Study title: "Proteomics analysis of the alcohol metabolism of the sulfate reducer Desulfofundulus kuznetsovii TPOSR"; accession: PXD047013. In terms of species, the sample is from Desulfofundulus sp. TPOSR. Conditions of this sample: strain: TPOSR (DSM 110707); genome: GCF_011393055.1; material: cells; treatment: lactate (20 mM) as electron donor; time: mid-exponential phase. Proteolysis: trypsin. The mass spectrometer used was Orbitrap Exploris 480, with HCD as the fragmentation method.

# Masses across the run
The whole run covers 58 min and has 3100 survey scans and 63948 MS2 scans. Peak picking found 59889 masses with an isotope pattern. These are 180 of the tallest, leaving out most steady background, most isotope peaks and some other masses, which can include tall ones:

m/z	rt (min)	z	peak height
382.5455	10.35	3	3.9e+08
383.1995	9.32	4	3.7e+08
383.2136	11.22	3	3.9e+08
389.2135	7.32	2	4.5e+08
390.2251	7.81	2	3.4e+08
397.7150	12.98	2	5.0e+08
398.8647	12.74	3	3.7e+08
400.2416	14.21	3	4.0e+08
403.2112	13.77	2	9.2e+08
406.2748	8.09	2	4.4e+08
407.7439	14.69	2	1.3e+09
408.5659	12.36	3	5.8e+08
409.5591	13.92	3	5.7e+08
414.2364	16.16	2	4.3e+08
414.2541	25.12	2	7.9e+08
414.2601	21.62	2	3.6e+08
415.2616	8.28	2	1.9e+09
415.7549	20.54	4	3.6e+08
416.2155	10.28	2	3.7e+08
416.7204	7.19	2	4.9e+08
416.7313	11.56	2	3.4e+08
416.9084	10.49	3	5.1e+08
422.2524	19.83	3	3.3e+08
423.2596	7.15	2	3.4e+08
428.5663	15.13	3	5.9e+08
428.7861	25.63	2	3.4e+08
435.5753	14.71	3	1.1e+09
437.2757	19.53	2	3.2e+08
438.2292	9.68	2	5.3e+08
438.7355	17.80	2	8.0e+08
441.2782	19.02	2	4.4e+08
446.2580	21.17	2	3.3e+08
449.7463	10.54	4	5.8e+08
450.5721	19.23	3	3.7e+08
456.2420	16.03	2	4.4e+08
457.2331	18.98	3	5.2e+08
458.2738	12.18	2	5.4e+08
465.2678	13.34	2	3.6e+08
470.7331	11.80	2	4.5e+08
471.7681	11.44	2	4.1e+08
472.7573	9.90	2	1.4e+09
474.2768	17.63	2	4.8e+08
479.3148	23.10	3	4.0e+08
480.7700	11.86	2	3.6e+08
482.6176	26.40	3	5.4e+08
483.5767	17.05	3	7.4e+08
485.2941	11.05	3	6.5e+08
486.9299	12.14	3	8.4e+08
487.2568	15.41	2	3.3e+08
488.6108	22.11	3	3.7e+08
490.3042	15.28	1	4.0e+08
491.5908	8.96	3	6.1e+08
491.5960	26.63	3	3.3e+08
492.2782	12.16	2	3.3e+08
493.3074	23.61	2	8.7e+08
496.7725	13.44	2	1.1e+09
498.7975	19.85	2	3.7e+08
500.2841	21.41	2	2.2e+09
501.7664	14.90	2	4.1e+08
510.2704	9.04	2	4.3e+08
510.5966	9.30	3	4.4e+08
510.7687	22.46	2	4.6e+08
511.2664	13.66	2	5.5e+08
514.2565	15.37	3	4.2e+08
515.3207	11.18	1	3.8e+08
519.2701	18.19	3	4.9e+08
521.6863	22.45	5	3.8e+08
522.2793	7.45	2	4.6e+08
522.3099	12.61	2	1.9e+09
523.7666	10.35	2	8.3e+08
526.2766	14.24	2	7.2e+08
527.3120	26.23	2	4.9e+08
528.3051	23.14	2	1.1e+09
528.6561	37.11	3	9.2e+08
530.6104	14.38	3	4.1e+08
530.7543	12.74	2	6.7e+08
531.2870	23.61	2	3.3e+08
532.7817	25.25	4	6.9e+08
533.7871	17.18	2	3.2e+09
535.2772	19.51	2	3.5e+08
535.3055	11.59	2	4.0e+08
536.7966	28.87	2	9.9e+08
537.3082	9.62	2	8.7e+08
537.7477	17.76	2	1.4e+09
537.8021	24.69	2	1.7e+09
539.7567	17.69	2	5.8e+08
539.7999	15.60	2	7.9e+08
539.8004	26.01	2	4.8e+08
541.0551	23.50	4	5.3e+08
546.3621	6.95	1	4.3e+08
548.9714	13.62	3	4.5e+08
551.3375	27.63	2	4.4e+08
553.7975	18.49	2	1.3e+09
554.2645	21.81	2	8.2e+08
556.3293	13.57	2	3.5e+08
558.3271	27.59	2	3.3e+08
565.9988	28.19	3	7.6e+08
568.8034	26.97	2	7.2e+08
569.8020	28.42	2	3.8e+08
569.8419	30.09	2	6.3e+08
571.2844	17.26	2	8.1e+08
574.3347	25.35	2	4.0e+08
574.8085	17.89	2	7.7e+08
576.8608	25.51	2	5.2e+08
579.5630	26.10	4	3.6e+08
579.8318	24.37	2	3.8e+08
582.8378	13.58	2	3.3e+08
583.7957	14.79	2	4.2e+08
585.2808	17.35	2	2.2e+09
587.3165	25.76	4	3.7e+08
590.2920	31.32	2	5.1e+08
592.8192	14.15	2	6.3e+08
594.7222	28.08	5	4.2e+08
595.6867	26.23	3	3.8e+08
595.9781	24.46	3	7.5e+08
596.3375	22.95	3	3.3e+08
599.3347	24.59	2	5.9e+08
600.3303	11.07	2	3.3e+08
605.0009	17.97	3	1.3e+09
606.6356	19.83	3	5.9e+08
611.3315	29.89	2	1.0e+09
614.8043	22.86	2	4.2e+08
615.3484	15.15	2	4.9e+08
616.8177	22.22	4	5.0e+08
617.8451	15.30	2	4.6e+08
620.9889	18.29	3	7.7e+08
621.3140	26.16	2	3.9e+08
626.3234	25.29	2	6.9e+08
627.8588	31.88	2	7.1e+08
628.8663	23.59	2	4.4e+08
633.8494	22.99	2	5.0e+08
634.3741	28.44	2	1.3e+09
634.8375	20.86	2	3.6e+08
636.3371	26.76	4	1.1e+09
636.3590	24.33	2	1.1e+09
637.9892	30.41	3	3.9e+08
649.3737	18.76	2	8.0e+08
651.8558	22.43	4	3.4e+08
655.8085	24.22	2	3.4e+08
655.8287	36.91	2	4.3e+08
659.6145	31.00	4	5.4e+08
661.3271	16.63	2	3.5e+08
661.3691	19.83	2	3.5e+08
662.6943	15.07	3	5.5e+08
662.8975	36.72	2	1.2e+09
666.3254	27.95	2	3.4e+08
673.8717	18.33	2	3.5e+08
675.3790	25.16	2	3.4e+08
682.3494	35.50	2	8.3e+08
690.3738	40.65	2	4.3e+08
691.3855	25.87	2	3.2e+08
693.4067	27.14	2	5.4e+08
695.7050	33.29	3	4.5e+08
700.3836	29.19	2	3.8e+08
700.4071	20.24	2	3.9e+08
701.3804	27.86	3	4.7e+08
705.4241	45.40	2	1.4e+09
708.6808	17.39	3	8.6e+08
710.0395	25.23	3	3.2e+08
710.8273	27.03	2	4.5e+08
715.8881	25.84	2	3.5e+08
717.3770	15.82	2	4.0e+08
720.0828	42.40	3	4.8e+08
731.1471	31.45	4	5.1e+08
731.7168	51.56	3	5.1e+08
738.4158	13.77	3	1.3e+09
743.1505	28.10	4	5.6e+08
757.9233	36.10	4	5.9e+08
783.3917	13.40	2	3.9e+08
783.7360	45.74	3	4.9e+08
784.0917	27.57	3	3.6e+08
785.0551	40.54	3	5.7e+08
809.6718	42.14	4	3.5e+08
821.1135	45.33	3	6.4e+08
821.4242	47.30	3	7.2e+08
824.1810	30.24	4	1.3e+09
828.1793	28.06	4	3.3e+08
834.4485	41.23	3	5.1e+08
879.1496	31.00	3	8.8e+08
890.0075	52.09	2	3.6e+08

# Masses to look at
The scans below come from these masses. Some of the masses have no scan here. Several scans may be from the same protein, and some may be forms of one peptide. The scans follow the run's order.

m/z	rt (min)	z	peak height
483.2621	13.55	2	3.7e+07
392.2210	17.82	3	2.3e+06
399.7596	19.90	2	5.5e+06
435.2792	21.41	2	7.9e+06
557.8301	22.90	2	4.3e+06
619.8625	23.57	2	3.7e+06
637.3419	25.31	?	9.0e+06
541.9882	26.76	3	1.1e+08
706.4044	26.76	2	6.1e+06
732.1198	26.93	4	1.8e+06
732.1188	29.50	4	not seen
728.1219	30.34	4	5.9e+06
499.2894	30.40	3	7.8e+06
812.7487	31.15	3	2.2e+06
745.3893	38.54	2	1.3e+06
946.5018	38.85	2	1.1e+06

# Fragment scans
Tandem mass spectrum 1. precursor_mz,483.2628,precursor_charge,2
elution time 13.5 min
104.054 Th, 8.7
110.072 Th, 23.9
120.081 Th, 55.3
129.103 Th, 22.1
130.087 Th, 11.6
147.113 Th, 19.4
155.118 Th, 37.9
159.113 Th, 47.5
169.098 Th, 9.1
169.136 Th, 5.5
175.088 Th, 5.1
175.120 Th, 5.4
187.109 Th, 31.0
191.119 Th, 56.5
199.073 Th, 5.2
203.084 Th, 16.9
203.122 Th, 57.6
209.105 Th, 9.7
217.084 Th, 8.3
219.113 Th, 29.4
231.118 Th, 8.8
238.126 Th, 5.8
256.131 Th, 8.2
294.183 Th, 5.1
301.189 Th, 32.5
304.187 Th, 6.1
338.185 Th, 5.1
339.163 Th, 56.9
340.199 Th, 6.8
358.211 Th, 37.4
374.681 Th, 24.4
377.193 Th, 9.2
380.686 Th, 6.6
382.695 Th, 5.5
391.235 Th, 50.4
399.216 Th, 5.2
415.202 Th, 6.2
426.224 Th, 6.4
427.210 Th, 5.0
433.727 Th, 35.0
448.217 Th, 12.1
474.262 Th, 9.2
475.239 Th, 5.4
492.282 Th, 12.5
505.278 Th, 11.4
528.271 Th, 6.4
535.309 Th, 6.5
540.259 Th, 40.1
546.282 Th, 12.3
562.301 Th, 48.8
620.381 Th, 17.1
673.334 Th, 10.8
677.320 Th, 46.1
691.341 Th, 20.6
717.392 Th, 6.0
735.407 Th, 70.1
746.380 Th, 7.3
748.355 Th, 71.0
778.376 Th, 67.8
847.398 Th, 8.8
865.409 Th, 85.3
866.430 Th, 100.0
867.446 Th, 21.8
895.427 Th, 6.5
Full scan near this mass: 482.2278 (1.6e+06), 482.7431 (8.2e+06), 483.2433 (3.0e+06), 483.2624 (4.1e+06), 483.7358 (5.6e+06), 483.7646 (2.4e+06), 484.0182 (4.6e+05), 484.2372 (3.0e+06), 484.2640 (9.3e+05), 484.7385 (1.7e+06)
Ranking:
#1 VMDKTPFK (secure)
Fragment assignments: 735.41 = y6, 203.12 = a2, 120.08 = imm(F), 391.24 = y3, 433.73 = y7 2+, 129.10 = y1-H2O, 147.11 = y1, 620.38 = y5, 492.28 = y4, 130.09 = y1-NH3, 474.26 = precursor-H2O 2+, 231.12 = b2, 104.05 = imm(M), 717.39 = y6-H2O, 294.18 = y2

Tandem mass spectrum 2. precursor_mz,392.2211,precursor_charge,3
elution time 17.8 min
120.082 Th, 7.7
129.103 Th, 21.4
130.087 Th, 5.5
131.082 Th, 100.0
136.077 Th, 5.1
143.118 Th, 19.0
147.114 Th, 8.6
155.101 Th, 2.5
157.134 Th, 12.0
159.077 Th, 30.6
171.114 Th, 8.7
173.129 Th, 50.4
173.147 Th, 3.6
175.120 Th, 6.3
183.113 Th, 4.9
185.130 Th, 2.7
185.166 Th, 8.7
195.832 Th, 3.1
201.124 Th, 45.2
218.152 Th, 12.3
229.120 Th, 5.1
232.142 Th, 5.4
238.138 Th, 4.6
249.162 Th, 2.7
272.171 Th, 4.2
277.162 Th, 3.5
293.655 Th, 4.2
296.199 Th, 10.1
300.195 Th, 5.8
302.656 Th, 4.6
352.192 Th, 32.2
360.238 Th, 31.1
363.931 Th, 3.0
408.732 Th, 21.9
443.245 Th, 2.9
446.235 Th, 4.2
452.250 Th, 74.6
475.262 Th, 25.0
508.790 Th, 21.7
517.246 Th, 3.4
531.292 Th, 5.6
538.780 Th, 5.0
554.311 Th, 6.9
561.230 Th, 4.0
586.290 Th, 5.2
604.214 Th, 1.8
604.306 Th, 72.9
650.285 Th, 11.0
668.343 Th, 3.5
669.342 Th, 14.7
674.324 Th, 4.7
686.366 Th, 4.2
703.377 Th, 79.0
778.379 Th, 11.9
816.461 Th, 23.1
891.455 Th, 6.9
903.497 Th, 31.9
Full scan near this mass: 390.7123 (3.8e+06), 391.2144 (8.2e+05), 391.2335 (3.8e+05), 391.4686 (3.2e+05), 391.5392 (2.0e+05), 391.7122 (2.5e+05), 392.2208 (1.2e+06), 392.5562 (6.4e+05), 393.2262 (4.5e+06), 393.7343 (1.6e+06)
Ranking:
#1 SAISLVEDKGR (secure)
Fragment assignments: 131.08 = a2, 703.38 = y6, 452.25 = y8 2+, 604.31 = y5, 173.13 = internal IS-CO, 201.12 = internal IS, 352.19 = y6 2+, 903.50 = y8, 360.24 = y3, 159.08 = b2, 475.26 = y4, 816.46 = y7, 408.73 = y7 2+, 508.79 = y9 2+, 157.13 = internal AI-CO, 175.12 = y1, 300.20 = internal SLV, 232.14 = y2, 586.29 = y5-H2O, 229.12 = internal VE, 183.11 = internal IS-H2O, 302.66 = y5 2+, 238.14 = y4 2+, 293.66 = y5-H2O 2+, 443.25 = y8-H2O 2+, 185.13 = internal AI

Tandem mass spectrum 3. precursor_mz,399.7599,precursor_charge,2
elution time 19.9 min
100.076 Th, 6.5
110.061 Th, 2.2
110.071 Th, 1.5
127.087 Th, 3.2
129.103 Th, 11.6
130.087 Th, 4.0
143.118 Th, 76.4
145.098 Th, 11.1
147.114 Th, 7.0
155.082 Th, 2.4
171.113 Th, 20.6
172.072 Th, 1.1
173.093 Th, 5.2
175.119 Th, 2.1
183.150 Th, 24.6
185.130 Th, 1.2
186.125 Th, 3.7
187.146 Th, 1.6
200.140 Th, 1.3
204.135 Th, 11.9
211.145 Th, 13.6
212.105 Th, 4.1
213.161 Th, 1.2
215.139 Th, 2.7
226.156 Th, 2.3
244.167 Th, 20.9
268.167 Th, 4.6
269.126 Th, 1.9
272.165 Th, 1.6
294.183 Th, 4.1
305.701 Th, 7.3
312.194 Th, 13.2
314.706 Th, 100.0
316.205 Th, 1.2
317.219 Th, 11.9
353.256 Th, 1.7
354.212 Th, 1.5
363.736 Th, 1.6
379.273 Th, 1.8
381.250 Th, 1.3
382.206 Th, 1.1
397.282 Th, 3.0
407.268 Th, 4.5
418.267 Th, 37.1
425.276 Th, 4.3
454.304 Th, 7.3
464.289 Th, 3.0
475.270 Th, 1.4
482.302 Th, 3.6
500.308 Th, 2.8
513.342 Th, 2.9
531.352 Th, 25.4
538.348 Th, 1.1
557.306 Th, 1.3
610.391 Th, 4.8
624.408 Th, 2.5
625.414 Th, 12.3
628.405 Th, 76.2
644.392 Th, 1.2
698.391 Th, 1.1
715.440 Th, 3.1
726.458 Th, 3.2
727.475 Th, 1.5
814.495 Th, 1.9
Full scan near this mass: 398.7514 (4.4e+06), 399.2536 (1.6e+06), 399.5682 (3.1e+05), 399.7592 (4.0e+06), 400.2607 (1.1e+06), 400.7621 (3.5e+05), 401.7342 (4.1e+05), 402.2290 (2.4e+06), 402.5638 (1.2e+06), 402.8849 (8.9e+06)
Ranking:
#1 AVPLTLGK (secure)
Fragment assignments: 314.71 = y6 2+, 143.12 = a2, 628.41 = y6, 418.27 = y4, 531.35 = y5, 183.15 = internal PL-CO, 171.11 = b2, 211.15 = internal PL, 312.19 = internal PLT, 317.22 = y3, 204.14 = y2, 129.10 = y1-H2O, 454.30 = a5, 305.70 = y6-H2O 2+, 147.11 = y1, 610.39 = y6-H2O, 268.17 = b3, 425.28 = internal PLTL, 294.18 = internal PLT-H2O, 130.09 = y1-NH3, 186.13 = y2-H2O, 482.30 = b5, 464.29 = b5-H2O, 513.34 = y5-H2O, 215.14 = internal LT, 353.26 = a4, 187.15 = internal LT-CO, 727.48 = y7, 381.25 = b4

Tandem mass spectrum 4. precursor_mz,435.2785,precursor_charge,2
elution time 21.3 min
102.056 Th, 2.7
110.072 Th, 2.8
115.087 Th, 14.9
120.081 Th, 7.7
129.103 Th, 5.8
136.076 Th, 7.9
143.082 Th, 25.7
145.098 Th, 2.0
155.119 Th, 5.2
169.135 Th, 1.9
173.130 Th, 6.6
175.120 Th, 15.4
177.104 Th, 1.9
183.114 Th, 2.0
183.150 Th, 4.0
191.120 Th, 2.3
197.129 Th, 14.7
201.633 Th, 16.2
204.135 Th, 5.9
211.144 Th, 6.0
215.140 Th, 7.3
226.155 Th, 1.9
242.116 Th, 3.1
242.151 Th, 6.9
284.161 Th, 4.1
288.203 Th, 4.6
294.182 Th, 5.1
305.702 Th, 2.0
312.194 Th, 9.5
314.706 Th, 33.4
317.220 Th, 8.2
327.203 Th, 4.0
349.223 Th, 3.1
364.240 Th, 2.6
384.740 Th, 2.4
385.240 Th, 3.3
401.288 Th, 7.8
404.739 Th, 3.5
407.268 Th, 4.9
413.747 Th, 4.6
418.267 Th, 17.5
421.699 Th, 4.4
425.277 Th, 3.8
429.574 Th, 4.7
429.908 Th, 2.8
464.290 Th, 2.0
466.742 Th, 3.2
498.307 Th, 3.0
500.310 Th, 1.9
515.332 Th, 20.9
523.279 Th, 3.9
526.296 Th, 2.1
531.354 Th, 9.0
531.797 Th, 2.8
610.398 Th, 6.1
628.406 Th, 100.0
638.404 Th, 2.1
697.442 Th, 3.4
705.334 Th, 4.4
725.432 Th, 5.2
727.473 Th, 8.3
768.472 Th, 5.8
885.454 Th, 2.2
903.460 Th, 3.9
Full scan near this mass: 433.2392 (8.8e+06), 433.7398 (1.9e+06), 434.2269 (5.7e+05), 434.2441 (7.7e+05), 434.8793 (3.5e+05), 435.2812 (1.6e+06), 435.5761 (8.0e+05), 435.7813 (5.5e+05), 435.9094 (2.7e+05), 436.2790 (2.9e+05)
Compared with scan 3, this peptide measures about 71.04 Da heavier. Shared peaks include that scan's y2, y3, y4, y5, y6, y6 2+ and y7. Moved by the same mass: that scan's b2 to 242.15 (b3 here).
Ranking:
#1 AAVPLTLGK (secure)
Fragment assignments: 628.41 = y6, 314.71 = y6 2+, 143.08 = b2, 418.27 = y4, 115.09 = a2, 197.13 = internal VP, 312.19 = internal PLT, 531.35 = y5, 727.47 = y7, 317.22 = y3, 215.14 = internal LT, 242.15 = b3, 610.40 = y6-H2O, 211.14 = internal PL, 204.14 = y2, 129.10 = y1-H2O, 294.18 = internal PLT-H2O, 183.15 = internal PL-CO, 425.28 = internal PLTL, 364.24 = y7 2+, 305.70 = y6-H2O 2+, 169.14 = internal VP-CO

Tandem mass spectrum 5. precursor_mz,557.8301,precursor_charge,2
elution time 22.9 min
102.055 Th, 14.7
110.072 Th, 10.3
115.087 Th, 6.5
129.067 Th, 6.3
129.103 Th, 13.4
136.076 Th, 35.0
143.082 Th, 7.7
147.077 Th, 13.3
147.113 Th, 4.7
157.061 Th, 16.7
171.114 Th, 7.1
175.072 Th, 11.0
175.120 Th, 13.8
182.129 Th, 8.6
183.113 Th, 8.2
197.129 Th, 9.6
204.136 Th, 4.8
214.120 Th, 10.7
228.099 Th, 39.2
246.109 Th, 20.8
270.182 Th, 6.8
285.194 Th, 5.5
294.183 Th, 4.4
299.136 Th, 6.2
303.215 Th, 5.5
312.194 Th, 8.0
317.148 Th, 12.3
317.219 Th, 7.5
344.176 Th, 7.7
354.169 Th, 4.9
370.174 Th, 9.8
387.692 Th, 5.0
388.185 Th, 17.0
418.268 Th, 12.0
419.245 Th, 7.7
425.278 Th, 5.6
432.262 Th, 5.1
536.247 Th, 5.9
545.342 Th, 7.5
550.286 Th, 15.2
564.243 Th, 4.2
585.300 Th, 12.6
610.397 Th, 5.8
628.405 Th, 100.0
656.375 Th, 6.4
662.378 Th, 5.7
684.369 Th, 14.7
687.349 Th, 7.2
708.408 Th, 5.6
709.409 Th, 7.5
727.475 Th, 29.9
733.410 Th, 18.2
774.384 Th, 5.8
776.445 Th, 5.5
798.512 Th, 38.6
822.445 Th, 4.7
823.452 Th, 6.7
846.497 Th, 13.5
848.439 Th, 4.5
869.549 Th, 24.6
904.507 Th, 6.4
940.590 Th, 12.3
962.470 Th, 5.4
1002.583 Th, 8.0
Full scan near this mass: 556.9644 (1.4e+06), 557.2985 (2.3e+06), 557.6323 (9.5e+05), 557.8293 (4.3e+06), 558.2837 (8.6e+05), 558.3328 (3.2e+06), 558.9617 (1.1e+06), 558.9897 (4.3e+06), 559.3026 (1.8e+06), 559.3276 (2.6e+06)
Compared with scan 4, the neutral mass is about 245.10 Da heavier. Shared peaks include scan 4's y2, y3, y4, y6 and y7. Shifted by that mass: that scan's b2 to 388.19 (b5 here).
Ranking:
#1 SSAAAVPLTLGK (secure)
Fragment assignments: 628.41 = y6, 228.10 = b3-H2O, 798.51 = y8, 727.48 = y7, 869.55 = y9, 246.11 = b3, 388.19 = b5, 157.06 = b2-H2O, 129.10 = y1-H2O, 147.08 = a2, 317.15 = b4, 940.59 = y10, 418.27 = y4, 175.07 = b2, 214.12 = internal AAA, 370.17 = b5-H2O, 197.13 = internal VP, 312.19 = internal PLT, 143.08 = internal AA, 317.22 = y3, 171.11 = internal AV, 115.09 = internal AA-CO, 299.14 = b4-H2O, 610.40 = y6-H2O, 425.28 = internal PLTL, 204.14 = y2, 147.11 = y1, 294.18 = internal PLT-H2O

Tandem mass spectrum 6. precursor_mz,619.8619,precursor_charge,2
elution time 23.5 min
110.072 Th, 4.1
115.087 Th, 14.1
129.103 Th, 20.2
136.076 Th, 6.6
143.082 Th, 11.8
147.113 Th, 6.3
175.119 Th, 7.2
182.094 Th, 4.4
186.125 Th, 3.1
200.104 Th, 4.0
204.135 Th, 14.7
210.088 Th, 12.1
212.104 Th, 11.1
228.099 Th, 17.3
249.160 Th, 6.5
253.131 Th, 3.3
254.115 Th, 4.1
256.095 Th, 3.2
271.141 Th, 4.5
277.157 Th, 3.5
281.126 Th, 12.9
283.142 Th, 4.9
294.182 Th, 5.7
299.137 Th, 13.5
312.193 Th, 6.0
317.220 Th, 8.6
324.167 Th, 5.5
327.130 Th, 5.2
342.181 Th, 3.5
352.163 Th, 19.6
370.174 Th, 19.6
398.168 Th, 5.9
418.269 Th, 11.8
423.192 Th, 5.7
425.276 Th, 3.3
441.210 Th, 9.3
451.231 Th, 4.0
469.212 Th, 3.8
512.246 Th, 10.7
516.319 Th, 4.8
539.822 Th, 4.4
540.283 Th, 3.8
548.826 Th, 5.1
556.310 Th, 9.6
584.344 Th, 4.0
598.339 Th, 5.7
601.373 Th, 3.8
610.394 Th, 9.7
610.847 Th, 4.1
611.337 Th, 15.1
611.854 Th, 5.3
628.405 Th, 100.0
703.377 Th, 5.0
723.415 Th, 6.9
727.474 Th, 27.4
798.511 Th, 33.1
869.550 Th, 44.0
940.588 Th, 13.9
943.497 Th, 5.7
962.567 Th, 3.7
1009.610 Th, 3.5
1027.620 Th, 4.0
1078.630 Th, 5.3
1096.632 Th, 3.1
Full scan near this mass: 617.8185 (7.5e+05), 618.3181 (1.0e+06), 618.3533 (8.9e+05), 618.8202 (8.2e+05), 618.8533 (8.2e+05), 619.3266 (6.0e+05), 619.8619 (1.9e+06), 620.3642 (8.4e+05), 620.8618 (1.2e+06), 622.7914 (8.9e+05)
Compared with scan 5, the neutral mass is about 124.06 Da heavier. Recurring here: that scan's y2, y3, y4, y6, y7, y8, y9 and y10. Shifted by that mass: that scan's b2 to 299.14 (b4 here), b3 to 370.17 (b5 here), b4 to 441.21 (b6 here), b5 to 512.25 (b7 here).
Ranking:
#1 AAS[-18.0106]SAAAVPLTLGK (favoured)
#2 AASS[-18.0106]AAAVPLTLGK (outside chance)
Same sequence; the site is what is uncertain.
Fragment assignments under the best match: 628.41 = y6, 869.55 = y9, 798.51 = y8, 727.47 = y7, 129.10 = y1-H2O, 352.16 = b5-H2O, 370.17 = b5, 228.10 = internal AS[-18.0106]S, 204.14 = y2, 115.09 = a2, 940.59 = y10, 299.14 = b4, 281.13 = b4-H2O, 210.09 = internal AS[-18.0106]S-H2O, 143.08 = b2, 418.27 = y4, 212.10 = b3, 512.25 = b7, 610.39 = y6-H2O, 441.21 = b6, 317.22 = y3, 147.11 = y1, 312.19 = internal PLT, 294.18 = internal PLT-H2O, 1078.63 = y12-H2O, 548.83 = y12 2+, 271.14 = a4, 539.82 = y12-H2O 2+, 1027.62 = y11, 584.34 = y13 2+, 342.18 = a5, 1009.61 = y11-H2O, 425.28 = internal PLTL, 1096.63 = y12, 186.13 = y2-H2O

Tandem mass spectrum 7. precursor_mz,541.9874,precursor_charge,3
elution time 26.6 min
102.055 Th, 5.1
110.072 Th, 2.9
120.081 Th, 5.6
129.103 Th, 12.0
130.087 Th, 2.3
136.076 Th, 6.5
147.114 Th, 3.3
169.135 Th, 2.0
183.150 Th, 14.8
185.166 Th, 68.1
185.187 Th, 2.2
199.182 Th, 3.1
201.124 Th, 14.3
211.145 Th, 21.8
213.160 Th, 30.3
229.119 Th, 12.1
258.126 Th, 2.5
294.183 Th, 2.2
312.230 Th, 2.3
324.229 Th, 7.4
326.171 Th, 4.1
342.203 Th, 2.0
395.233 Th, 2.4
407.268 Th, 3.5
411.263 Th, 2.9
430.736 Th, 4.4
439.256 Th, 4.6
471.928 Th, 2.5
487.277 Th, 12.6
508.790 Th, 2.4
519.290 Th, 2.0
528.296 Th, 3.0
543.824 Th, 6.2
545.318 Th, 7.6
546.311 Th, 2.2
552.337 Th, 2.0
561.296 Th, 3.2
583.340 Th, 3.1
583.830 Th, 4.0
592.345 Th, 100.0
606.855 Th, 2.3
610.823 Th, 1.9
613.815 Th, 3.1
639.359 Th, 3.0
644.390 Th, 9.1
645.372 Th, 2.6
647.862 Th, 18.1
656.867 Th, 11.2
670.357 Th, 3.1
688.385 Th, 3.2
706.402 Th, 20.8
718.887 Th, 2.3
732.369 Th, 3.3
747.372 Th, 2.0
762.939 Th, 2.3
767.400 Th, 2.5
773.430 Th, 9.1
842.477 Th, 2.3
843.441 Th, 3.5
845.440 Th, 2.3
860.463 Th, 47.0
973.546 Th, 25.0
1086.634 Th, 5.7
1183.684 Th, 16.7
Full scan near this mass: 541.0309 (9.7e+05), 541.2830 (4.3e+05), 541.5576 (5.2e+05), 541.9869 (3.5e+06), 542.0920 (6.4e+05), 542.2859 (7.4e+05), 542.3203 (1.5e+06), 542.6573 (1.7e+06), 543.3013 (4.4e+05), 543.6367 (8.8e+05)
Ranking:
#1 VIVEPLISEVNQRK (secure)
Fragment assignments: 592.35 = y10 2+, 185.17 = a2, 860.46 = y7, 213.16 = b2, 973.55 = y8, 211.15 = internal PL, 706.40 = y12 2+, 647.86 = y11-H2O 2+, 1183.68 = y10, 183.15 = internal PL-CO, 201.12 = internal IS, 487.28 = y8 2+, 229.12 = internal VE, 129.10 = y1-H2O, 656.87 = y11 2+, 644.39 = y5, 773.43 = y6, 545.32 = y4, 324.23 = internal PLI, 543.82 = y9 2+, 1086.63 = y9, 102.06 = imm(E), 439.26 = internal IVEP, 430.74 = y7 2+, 326.17 = internal VEP, 583.83 = y10-NH3 2+, 843.44 = y7-NH3, 147.11 = y1, 583.34 = y10-H2O 2+, 528.30 = y4-NH3, 411.26 = internal PLIS, 762.94 = y13 2+, 312.23 = b3, 130.09 = y1-NH3, 342.20 = internal IVE

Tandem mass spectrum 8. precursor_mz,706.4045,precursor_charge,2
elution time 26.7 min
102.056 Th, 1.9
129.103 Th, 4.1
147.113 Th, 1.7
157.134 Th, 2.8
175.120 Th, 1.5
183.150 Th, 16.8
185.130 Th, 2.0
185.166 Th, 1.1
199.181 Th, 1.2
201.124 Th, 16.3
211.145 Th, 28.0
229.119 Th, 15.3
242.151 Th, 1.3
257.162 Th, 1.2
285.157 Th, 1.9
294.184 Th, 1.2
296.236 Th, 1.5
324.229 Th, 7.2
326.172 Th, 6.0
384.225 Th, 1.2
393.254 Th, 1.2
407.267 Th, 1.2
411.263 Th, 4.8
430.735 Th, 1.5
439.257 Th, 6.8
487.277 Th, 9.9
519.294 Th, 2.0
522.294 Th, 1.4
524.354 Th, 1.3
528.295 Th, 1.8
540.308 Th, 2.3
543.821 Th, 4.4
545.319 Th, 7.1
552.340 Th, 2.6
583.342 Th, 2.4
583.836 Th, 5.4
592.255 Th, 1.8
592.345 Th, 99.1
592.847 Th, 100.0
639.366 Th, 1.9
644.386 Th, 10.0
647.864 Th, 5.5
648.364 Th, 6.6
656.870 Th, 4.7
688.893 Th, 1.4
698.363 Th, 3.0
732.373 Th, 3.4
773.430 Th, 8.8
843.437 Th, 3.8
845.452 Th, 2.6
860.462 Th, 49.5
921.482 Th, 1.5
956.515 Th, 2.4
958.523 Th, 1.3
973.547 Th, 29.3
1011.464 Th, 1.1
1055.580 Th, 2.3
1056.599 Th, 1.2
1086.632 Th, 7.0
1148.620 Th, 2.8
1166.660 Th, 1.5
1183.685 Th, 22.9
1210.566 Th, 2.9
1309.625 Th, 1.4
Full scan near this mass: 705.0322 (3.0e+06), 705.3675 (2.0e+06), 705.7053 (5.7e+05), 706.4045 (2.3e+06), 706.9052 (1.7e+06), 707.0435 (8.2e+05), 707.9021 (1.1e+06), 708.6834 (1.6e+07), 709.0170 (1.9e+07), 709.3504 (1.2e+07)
Compared with scan 7, this peptide measures about 212.15 Da lighter. The two peak together, so the shorter may have broken off the longer in the ion source. The peaks in common include scan 7's y7 2+, y8, y8 2+, y9, y9 2+, y10, y10 2+ and y11 2+.
Ranking:
#1 VEPLISEVNQRK (secure)
Fragment assignments: 592.85 = y10 2+ iso1, 592.35 = y10 2+, 860.46 = y7, 973.55 = y8, 211.15 = internal PL, 1183.69 = y10, 183.15 = internal PL-CO, 201.12 = a2, 229.12 = b2, 644.39 = y5, 487.28 = y8 2+, 773.43 = y6, 324.23 = internal PLI, 545.32 = y4, 1086.63 = y9, 439.26 = b4, 648.36 = y11-H2O 2+ iso1, 326.17 = b3, 647.86 = y11-H2O 2+, 583.84 = y10-NH3 2+, 411.26 = a4, 656.87 = y11 2+, 543.82 = y9 2+, 129.10 = y1-H2O, 843.44 = y7-NH3, 552.34 = b5, 583.34 = y10-H2O 2+, 956.52 = y8-NH3, 540.31 = internal PLISE, 102.06 = imm(E), 528.30 = y4-NH3, 147.11 = y1, 430.74 = y7 2+, 1166.66 = y10-NH3

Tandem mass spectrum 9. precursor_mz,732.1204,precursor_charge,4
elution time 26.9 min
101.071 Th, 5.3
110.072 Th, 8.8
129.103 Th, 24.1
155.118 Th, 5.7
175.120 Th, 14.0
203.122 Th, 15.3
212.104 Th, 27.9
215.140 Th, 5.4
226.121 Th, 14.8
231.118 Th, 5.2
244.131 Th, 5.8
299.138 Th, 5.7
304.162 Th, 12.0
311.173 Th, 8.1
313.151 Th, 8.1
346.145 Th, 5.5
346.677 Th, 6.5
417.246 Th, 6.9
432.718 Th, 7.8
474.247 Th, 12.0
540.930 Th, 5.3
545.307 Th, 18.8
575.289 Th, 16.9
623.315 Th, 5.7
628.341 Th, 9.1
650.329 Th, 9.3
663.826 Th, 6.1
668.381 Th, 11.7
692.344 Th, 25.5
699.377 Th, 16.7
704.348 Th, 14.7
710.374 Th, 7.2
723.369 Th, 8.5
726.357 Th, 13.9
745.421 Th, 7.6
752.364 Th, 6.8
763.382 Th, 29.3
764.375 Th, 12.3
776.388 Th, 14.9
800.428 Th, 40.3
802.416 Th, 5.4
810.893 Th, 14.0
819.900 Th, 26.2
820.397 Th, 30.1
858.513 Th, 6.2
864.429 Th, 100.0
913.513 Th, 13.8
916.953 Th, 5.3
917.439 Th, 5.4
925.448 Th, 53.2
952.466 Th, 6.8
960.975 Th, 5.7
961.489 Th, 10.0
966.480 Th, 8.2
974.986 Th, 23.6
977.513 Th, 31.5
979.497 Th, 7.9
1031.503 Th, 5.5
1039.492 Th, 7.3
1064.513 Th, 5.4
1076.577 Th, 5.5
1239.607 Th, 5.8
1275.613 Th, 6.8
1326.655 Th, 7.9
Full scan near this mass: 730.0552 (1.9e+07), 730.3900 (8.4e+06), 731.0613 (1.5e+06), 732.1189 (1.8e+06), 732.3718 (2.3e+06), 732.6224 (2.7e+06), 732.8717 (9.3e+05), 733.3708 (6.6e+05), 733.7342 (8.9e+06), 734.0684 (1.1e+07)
Ranking:
#1 VMDKTPFKEYSPQSPNVITAM[+15.9949]QLER (secure)
Fragment assignments: 864.43 = y7, 925.45 = b16 2+, 800.43 = y14 2+, 977.51 = y8, 820.40 = b14 2+ iso1, 763.38 = y6, 212.10 = internal PN, 819.90 = b14 2+, 692.34 = y5, 974.99 = b17 2+, 545.31 = y4, 575.29 = b5, 203.12 = a2, 776.39 = b13 2+, 226.12 = internal PQ, 175.12 = y1, 810.89 = b14-H2O 2+, 913.51 = y8-CH4SO, 304.16 = y2, 474.25 = b4, 650.33 = b17 3+, 628.34 = y5-CH4SO, 966.48 = b17-NH3 2+, 313.15 = internal SPQ, 311.17 = internal PNV, 1326.66 = b11, 432.72 = y7 2+, 417.25 = y3, 752.36 = internal PFKEYS, 346.68 = y5 2+, 663.83 = b11 2+, 1239.61 = b10, 244.13 = internal DK, 623.32 = internal PQSPNV, 299.14 = internal SPN, 346.15 = b3, 1076.58 = y9, 215.14 = internal IT, 916.95 = y16-NH3 2+, 101.07 = imm(Q), 231.12 = b2

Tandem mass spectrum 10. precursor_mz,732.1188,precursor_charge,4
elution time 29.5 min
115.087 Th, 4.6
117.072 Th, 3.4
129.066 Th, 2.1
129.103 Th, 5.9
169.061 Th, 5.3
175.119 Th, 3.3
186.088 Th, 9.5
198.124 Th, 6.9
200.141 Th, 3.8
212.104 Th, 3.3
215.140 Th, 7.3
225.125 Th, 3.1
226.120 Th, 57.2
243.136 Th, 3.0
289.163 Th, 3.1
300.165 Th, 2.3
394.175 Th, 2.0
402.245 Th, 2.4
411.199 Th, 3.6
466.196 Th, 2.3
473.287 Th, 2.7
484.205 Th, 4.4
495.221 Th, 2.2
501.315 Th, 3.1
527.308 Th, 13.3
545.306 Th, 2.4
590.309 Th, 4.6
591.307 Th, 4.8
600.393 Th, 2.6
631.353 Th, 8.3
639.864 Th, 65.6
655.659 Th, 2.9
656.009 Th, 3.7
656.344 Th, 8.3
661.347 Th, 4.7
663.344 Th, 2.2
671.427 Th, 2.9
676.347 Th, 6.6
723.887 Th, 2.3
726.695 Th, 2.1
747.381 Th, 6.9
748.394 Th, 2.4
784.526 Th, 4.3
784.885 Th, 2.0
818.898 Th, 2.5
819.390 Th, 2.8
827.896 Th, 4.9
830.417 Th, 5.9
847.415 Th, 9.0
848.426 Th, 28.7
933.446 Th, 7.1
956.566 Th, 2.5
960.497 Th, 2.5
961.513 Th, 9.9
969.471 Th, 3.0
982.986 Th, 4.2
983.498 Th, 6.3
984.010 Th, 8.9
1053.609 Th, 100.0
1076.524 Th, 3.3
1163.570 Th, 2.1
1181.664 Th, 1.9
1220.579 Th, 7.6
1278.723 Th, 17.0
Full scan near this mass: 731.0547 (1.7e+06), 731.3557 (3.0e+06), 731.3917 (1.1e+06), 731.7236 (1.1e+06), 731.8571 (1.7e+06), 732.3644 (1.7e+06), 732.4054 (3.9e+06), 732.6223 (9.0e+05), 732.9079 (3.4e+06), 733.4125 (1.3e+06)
Ranking:
#1 VM[+15.9949]DKTPFKEYSPQSPNVITAMQLER (probable)
Fragment assignments: 848.43 = y7, 961.51 = y8, 933.45 = b16 2+, 747.38 = y6, 676.35 = y5, 830.42 = y7-H2O, 827.90 = b14 2+, 982.99 = b17 2+, 175.12 = y1, 655.66 = b17 3+, 819.39 = b14-NH3 2+, 818.90 = b14-H2O 2+, 545.31 = y4

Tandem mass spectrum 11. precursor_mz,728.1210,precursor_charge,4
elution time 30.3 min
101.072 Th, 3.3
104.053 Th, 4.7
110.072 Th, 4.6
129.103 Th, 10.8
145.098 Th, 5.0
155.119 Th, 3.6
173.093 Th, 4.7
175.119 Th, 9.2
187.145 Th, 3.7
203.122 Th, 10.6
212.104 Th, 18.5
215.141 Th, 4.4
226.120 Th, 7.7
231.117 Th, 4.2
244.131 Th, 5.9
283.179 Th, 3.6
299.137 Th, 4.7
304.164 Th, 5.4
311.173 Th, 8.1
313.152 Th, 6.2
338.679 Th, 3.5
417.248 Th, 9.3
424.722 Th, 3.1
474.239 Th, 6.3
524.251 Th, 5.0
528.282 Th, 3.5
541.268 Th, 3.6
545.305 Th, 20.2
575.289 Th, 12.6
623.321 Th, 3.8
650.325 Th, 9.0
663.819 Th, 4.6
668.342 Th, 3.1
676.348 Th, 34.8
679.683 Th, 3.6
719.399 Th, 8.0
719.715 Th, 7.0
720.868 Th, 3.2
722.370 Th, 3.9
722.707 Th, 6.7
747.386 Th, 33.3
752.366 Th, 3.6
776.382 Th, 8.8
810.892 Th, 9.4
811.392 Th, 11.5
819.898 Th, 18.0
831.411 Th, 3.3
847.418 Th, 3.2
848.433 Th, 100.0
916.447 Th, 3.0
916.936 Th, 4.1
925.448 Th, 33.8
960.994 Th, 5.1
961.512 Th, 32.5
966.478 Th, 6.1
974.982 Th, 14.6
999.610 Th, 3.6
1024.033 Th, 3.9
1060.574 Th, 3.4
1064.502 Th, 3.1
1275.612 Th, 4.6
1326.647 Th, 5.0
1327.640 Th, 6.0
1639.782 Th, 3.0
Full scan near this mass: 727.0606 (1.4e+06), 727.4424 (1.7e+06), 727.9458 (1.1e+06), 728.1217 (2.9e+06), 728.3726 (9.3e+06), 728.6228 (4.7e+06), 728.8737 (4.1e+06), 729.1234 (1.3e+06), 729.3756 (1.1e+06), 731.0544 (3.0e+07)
Relative to scan 10, the neutral mass is about 15.99 Da lighter. The peaks in common include that scan's y1, y4, y5, y6, y7 and y8. Moved by the same mass, divided by the ion's charge: that scan's b14 2+ to 819.90, b16 2+ to 925.45, b17 2+ to 974.98, b17 3+ to 650.33.
Ranking:
#1 VMDKTPFKEYSPQSPNVITAMQLER (secure)
Fragment assignments: 848.43 = y7, 676.35 = y5, 925.45 = b16 2+, 747.39 = y6, 961.51 = y8, 545.31 = y4, 212.10 = internal PN, 819.90 = b14 2+, 974.98 = b17 2+, 575.29 = b5, 811.39 = b14-NH3 2+, 203.12 = a2, 810.89 = b14-H2O 2+, 417.25 = y3, 175.12 = y1, 650.33 = b17 3+, 776.38 = b13 2+, 311.17 = internal PNV, 226.12 = internal PQ, 474.24 = b4, 313.15 = internal SPQ, 966.48 = b17-NH3 2+, 1327.64 = b11 iso1, 244.13 = internal DK, 304.16 = y2, 524.25 = internal PQSPN, 145.10 = internal TA-CO, 1326.65 = b11, 173.09 = internal TA, 299.14 = internal SPN, 104.05 = imm(M), 215.14 = internal IT, 231.12 = b2, 916.94 = b16-NH3 2+, 623.32 = internal PQSPNV, 187.15 = internal IT-CO, 752.37 = internal PFKEYS, 528.28 = y4-NH3, 338.68 = y5 2+, 831.41 = y7-NH3, 101.07 = imm(Q), 424.72 = y7 2+, 916.45 = b16-H2O 2+

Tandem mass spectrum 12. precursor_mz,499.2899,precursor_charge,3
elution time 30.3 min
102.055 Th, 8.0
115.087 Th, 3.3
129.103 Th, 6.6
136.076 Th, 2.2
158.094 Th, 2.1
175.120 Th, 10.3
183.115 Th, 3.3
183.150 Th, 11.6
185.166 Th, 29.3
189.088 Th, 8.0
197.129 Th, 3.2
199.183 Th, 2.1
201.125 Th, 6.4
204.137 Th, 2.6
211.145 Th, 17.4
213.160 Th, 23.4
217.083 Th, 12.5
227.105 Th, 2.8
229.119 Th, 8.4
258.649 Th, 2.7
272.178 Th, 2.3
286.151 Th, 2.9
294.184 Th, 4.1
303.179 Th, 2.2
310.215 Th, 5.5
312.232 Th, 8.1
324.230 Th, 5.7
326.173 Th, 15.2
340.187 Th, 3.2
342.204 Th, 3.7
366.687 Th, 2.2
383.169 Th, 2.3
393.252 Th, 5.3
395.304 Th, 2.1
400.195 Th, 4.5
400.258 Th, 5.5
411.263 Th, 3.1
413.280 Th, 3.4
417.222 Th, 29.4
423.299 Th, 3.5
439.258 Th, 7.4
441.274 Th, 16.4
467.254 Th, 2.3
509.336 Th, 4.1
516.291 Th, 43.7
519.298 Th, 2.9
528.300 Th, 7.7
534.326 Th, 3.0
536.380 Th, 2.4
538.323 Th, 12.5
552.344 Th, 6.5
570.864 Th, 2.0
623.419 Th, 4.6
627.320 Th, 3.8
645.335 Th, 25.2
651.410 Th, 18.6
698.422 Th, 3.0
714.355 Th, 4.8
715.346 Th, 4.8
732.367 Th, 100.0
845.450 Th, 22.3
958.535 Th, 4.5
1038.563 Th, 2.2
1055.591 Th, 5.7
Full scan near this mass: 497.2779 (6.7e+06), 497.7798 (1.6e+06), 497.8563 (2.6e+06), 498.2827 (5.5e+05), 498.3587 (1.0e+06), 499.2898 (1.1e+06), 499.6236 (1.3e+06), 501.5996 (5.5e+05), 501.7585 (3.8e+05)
Relative to scan 7, this peptide measures about 128.09 Da lighter. Shared peaks include that scan's b2 and b3. Moved by the same mass, divided by the ion's charge: that scan's y4 to 417.22 (y3 here), y5 to 516.29 (y4 here), y6 to 645.34 (y5 here), y7 to 732.37 (y6 here), y7 2+ to 366.69 (y6 2+ here).
Ranking:
#1 VIVEPLISEVNQR (secure)
Fragment assignments: 732.37 = y6, 516.29 = y4, 417.22 = y3, 185.17 = a2, 645.34 = y5, 213.16 = b2, 845.45 = y7, 651.41 = b6, 211.15 = internal PL, 441.27 = b4, 326.17 = internal VEP, 538.32 = b5, 217.08 = internal SE, 183.15 = internal PL-CO, 175.12 = y1, 229.12 = internal VE, 312.23 = b3, 102.06 = imm(E), 189.09 = internal SE-CO, 528.30 = y9 2+, 439.26 = internal IVEP, 201.13 = internal IS, 1055.59 = y9, 324.23 = internal PLI, 714.36 = y6-H2O, 715.35 = y6-NH3, 623.42 = a6, 400.20 = y3-NH3, 958.54 = y8, 627.32 = y5-H2O, 342.20 = internal IVE, 413.28 = a4, 183.12 = internal IS-H2O, 340.19 = internal EPL, 411.26 = internal PLIS, 286.15 = y2-NH3, 519.30 = y9-H2O 2+, 227.11 = internal EP, 258.65 = y4 2+, 1038.56 = y9-NH3, 303.18 = y2, 366.69 = y6 2+, 158.09 = y1-NH3

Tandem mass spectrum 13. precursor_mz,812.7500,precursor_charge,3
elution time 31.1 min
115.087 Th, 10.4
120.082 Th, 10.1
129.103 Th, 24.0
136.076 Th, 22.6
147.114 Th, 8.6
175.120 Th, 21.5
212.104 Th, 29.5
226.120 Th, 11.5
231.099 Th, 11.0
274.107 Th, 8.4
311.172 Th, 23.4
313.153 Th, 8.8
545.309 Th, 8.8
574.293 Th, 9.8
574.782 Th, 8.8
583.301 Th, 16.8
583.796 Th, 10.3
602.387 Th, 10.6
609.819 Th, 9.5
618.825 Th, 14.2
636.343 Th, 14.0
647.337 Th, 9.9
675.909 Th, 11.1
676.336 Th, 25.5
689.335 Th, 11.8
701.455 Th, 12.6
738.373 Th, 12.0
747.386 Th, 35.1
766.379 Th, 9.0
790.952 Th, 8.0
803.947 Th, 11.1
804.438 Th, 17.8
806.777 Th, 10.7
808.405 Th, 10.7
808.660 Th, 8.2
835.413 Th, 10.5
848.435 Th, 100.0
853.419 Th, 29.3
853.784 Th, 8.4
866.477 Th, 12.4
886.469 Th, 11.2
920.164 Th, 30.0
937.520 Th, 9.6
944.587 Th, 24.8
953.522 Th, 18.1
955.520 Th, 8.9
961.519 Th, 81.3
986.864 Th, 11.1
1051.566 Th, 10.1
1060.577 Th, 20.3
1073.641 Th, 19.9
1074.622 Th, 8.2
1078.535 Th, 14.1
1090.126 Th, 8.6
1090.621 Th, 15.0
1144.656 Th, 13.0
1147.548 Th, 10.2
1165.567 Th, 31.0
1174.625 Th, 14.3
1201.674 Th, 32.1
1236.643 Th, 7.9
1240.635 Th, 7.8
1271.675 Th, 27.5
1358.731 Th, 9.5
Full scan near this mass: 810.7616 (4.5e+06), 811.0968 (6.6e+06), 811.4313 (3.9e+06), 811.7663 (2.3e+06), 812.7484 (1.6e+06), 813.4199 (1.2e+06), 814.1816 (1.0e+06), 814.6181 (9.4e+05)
Against scan 11, this peptide measures about 473.23 Da lighter. Recurring here: that scan's y1, y4, y5, y6, y7 and y8. Shifted by that mass, divided by the ion's charge: that scan's b11 to 853.42 (b7 here), b17 2+ to 738.37 (b13 2+ here).
Ranking:
#1 TPFKEYSPQSPNVITAMQLER (secure)
Fragment assignments: 848.44 = y7, 961.52 = y8, 747.39 = y6, 1165.57 = b10, 212.10 = internal PN, 853.42 = b7, 1271.68 = y11, 676.34 = y5, 311.17 = internal PNV, 136.08 = imm(Y), 175.12 = y1, 1060.58 = y9, 1174.63 = y10, 1078.54 = b9, 636.34 = y11 2+, 738.37 = b13 2+, 226.12 = internal PQ, 835.41 = b7-H2O, 1147.55 = b10-H2O, 120.08 = imm(F), 1358.73 = y12, 766.38 = b6, 545.31 = y4, 313.15 = internal SPQ

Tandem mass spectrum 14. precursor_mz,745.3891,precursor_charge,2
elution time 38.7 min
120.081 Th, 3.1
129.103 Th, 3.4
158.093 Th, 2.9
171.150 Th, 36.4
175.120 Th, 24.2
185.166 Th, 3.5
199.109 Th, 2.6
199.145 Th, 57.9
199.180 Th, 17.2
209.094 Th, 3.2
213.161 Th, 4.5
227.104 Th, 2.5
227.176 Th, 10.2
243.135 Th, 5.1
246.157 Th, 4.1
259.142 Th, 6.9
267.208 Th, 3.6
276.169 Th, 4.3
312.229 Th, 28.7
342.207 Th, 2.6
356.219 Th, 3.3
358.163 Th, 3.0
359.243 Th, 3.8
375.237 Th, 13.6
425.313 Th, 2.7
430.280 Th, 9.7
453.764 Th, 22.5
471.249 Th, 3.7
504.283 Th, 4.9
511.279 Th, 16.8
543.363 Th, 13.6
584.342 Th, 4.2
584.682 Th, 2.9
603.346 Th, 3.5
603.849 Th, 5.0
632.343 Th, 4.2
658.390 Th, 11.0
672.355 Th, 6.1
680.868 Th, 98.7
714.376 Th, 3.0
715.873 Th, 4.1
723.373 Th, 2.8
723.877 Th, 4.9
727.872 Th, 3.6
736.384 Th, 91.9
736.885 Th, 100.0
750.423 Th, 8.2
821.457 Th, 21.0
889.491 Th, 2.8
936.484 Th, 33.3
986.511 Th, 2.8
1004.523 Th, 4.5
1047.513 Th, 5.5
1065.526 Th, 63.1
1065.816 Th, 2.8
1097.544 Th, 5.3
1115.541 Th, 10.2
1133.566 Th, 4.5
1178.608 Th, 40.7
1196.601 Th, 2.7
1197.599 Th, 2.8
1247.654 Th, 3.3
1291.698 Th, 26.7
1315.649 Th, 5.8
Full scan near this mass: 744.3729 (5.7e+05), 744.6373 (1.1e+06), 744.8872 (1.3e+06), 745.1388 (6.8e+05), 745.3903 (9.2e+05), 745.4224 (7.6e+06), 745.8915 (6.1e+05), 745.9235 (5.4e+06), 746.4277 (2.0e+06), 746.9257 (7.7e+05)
Ranking:
#1 EPLEDRFVEVTR (secure)
Fragment assignments: 736.89 = precursor-NH3 2+, 680.87 = y11 2+, 736.38 = precursor-H2O 2+, 175.12 = y1, 453.76 = y7 2+, 511.28 = y8 2+, 375.24 = y3, 1115.54 = b9, 750.42 = y6, 259.14 = y2-NH3, 672.36 = y11-NH3 2+, 1315.65 = b11, 1097.54 = b9-H2O, 243.14 = internal LE, 504.28 = y4, 1004.52 = y8-NH3, 1133.57 = y9-NH3, 276.17 = y2, 632.34 = y10 2+, 603.35 = y5, 209.09 = b2-H2O, 120.08 = imm(F), 358.16 = internal LED, 158.09 = y1-NH3, 986.51 = b8, 889.49 = y7-NH3, 1197.60 = b10-NH3, 1196.60 = b10-H2O, 199.11 = a2, 227.10 = b2

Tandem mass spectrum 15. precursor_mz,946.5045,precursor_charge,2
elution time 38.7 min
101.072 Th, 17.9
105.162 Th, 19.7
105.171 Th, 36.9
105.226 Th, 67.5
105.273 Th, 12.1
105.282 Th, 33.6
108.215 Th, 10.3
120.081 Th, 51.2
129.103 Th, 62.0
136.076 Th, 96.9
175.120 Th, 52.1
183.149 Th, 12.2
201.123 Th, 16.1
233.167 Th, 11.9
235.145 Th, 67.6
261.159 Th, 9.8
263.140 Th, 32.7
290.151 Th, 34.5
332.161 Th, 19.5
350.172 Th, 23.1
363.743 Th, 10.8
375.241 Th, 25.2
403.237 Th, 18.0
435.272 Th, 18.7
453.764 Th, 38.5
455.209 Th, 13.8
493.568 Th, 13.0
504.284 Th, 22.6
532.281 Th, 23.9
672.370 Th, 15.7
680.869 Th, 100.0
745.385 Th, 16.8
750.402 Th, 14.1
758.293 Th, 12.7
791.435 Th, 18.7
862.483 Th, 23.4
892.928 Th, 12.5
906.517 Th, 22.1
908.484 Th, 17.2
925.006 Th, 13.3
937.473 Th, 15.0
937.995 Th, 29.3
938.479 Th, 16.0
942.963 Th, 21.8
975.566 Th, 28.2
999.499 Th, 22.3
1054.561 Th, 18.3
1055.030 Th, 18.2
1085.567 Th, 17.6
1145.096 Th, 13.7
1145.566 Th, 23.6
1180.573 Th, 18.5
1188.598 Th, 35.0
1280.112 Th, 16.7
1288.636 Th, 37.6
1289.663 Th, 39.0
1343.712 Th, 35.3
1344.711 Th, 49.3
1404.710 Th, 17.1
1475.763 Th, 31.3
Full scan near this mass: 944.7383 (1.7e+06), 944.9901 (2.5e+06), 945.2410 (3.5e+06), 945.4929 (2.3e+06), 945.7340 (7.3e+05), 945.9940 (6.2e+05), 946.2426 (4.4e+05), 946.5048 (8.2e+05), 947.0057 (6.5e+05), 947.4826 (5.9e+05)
Relative to scan 14, this peptide measures about 402.23 Da heavier. The peaks in common include scan 14's y1, y3, y4 and y11 2+.
Ranking:
#1 AAFLEPLEDRFVEVTR (secure)
Fragment assignments: 680.87 = y11 2+, 175.12 = y1, 120.08 = imm(F), 1344.71 = y11-NH3 iso1, 1289.66 = b11, 1343.71 = y11-NH3, 290.15 = b3, 938.00 = precursor-NH3 2+, 375.24 = y3, 532.28 = b5, 504.28 = y4, 906.52 = y7, 403.24 = b4, 745.39 = y12 2+
Further peaks fit a co-eluting peptide: VYSLSYQLTGNHADAQDLAQEVFIR/3 at m/z 946.81, with 263.14 = b2, 350.17 = b3, 435.27 = y3, 862.48 = y7, 975.57 = y8, 1475.76 = y13

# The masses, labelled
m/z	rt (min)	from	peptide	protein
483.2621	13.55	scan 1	VMDKTPFK	a variant or close relative of 4Fe-4S dicluster domain-containing protein (A0A6N7ISM0)
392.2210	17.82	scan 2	SAISLVEDKGR	a variant or close relative of 4Fe-4S dicluster domain-containing protein (A0A6N7ISM0)
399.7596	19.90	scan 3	AVPLTLGK	a variant or close relative of 4Fe-4S dicluster domain-containing protein (A0A6N7ISM0)
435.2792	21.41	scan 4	AAVPLTLGK	a variant or close relative of 4Fe-4S dicluster domain-containing protein (A0A6N7ISM0)
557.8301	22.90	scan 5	SSAAAVPLTLGK	a variant or close relative of 4Fe-4S dicluster domain-containing protein (A0A6N7ISM0)
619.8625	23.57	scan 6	AAS[-18.0106]SAAAVPLTLGK (site uncertain)	a variant or close relative of 4Fe-4S dicluster domain-containing protein (A0A6N7ISM0)
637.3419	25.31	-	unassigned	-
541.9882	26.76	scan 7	VIVEPLISEVNQRK	a variant or close relative of 4Fe-4S dicluster domain-containing protein (A0A6N7ISM0)
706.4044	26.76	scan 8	VEPLISEVNQRK	a variant or close relative of 4Fe-4S dicluster domain-containing protein (A0A6N7ISM0)
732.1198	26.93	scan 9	VMDKTPFKEYSPQSPNVITAM[+15.9949]QLER	a variant or close relative of 4Fe-4S dicluster domain-containing protein (A0A6N7ISM0)
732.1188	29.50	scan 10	VM[+15.9949]DKTPFKEYSPQSPNVITAMQLER	a variant or close relative of 4Fe-4S dicluster domain-containing protein (A0A6N7ISM0)
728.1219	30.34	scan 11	VMDKTPFKEYSPQSPNVITAMQLER	a variant or close relative of 4Fe-4S dicluster domain-containing protein (A0A6N7ISM0)
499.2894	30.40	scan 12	VIVEPLISEVNQR	a variant or close relative of 4Fe-4S dicluster domain-containing protein (A0A6N7ISM0)
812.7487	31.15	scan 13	TPFKEYSPQSPNVITAMQLER	a variant or close relative of 4Fe-4S dicluster domain-containing protein (A0A6N7ISM0)
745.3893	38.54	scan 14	EPLEDRFVEVTR	a variant or close relative of 4Fe-4S dicluster domain-containing protein (A0A6N7ISM0)
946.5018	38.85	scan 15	AAFLEPLEDRFVEVTR	a variant or close relative of 4Fe-4S dicluster domain-containing protein (A0A6N7ISM0)

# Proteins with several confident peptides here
- Scans 1, 2, 3, 4, 5, 6, 7, 8, 9, 10, 11, 12, 13, 14 and 15: 13 peptides of 4Fe-4S dicluster domain-containing protein (GFC01_12465, A0A6N7ISM0, Desulfofundulus thermobenzoicus) or of its close relatives.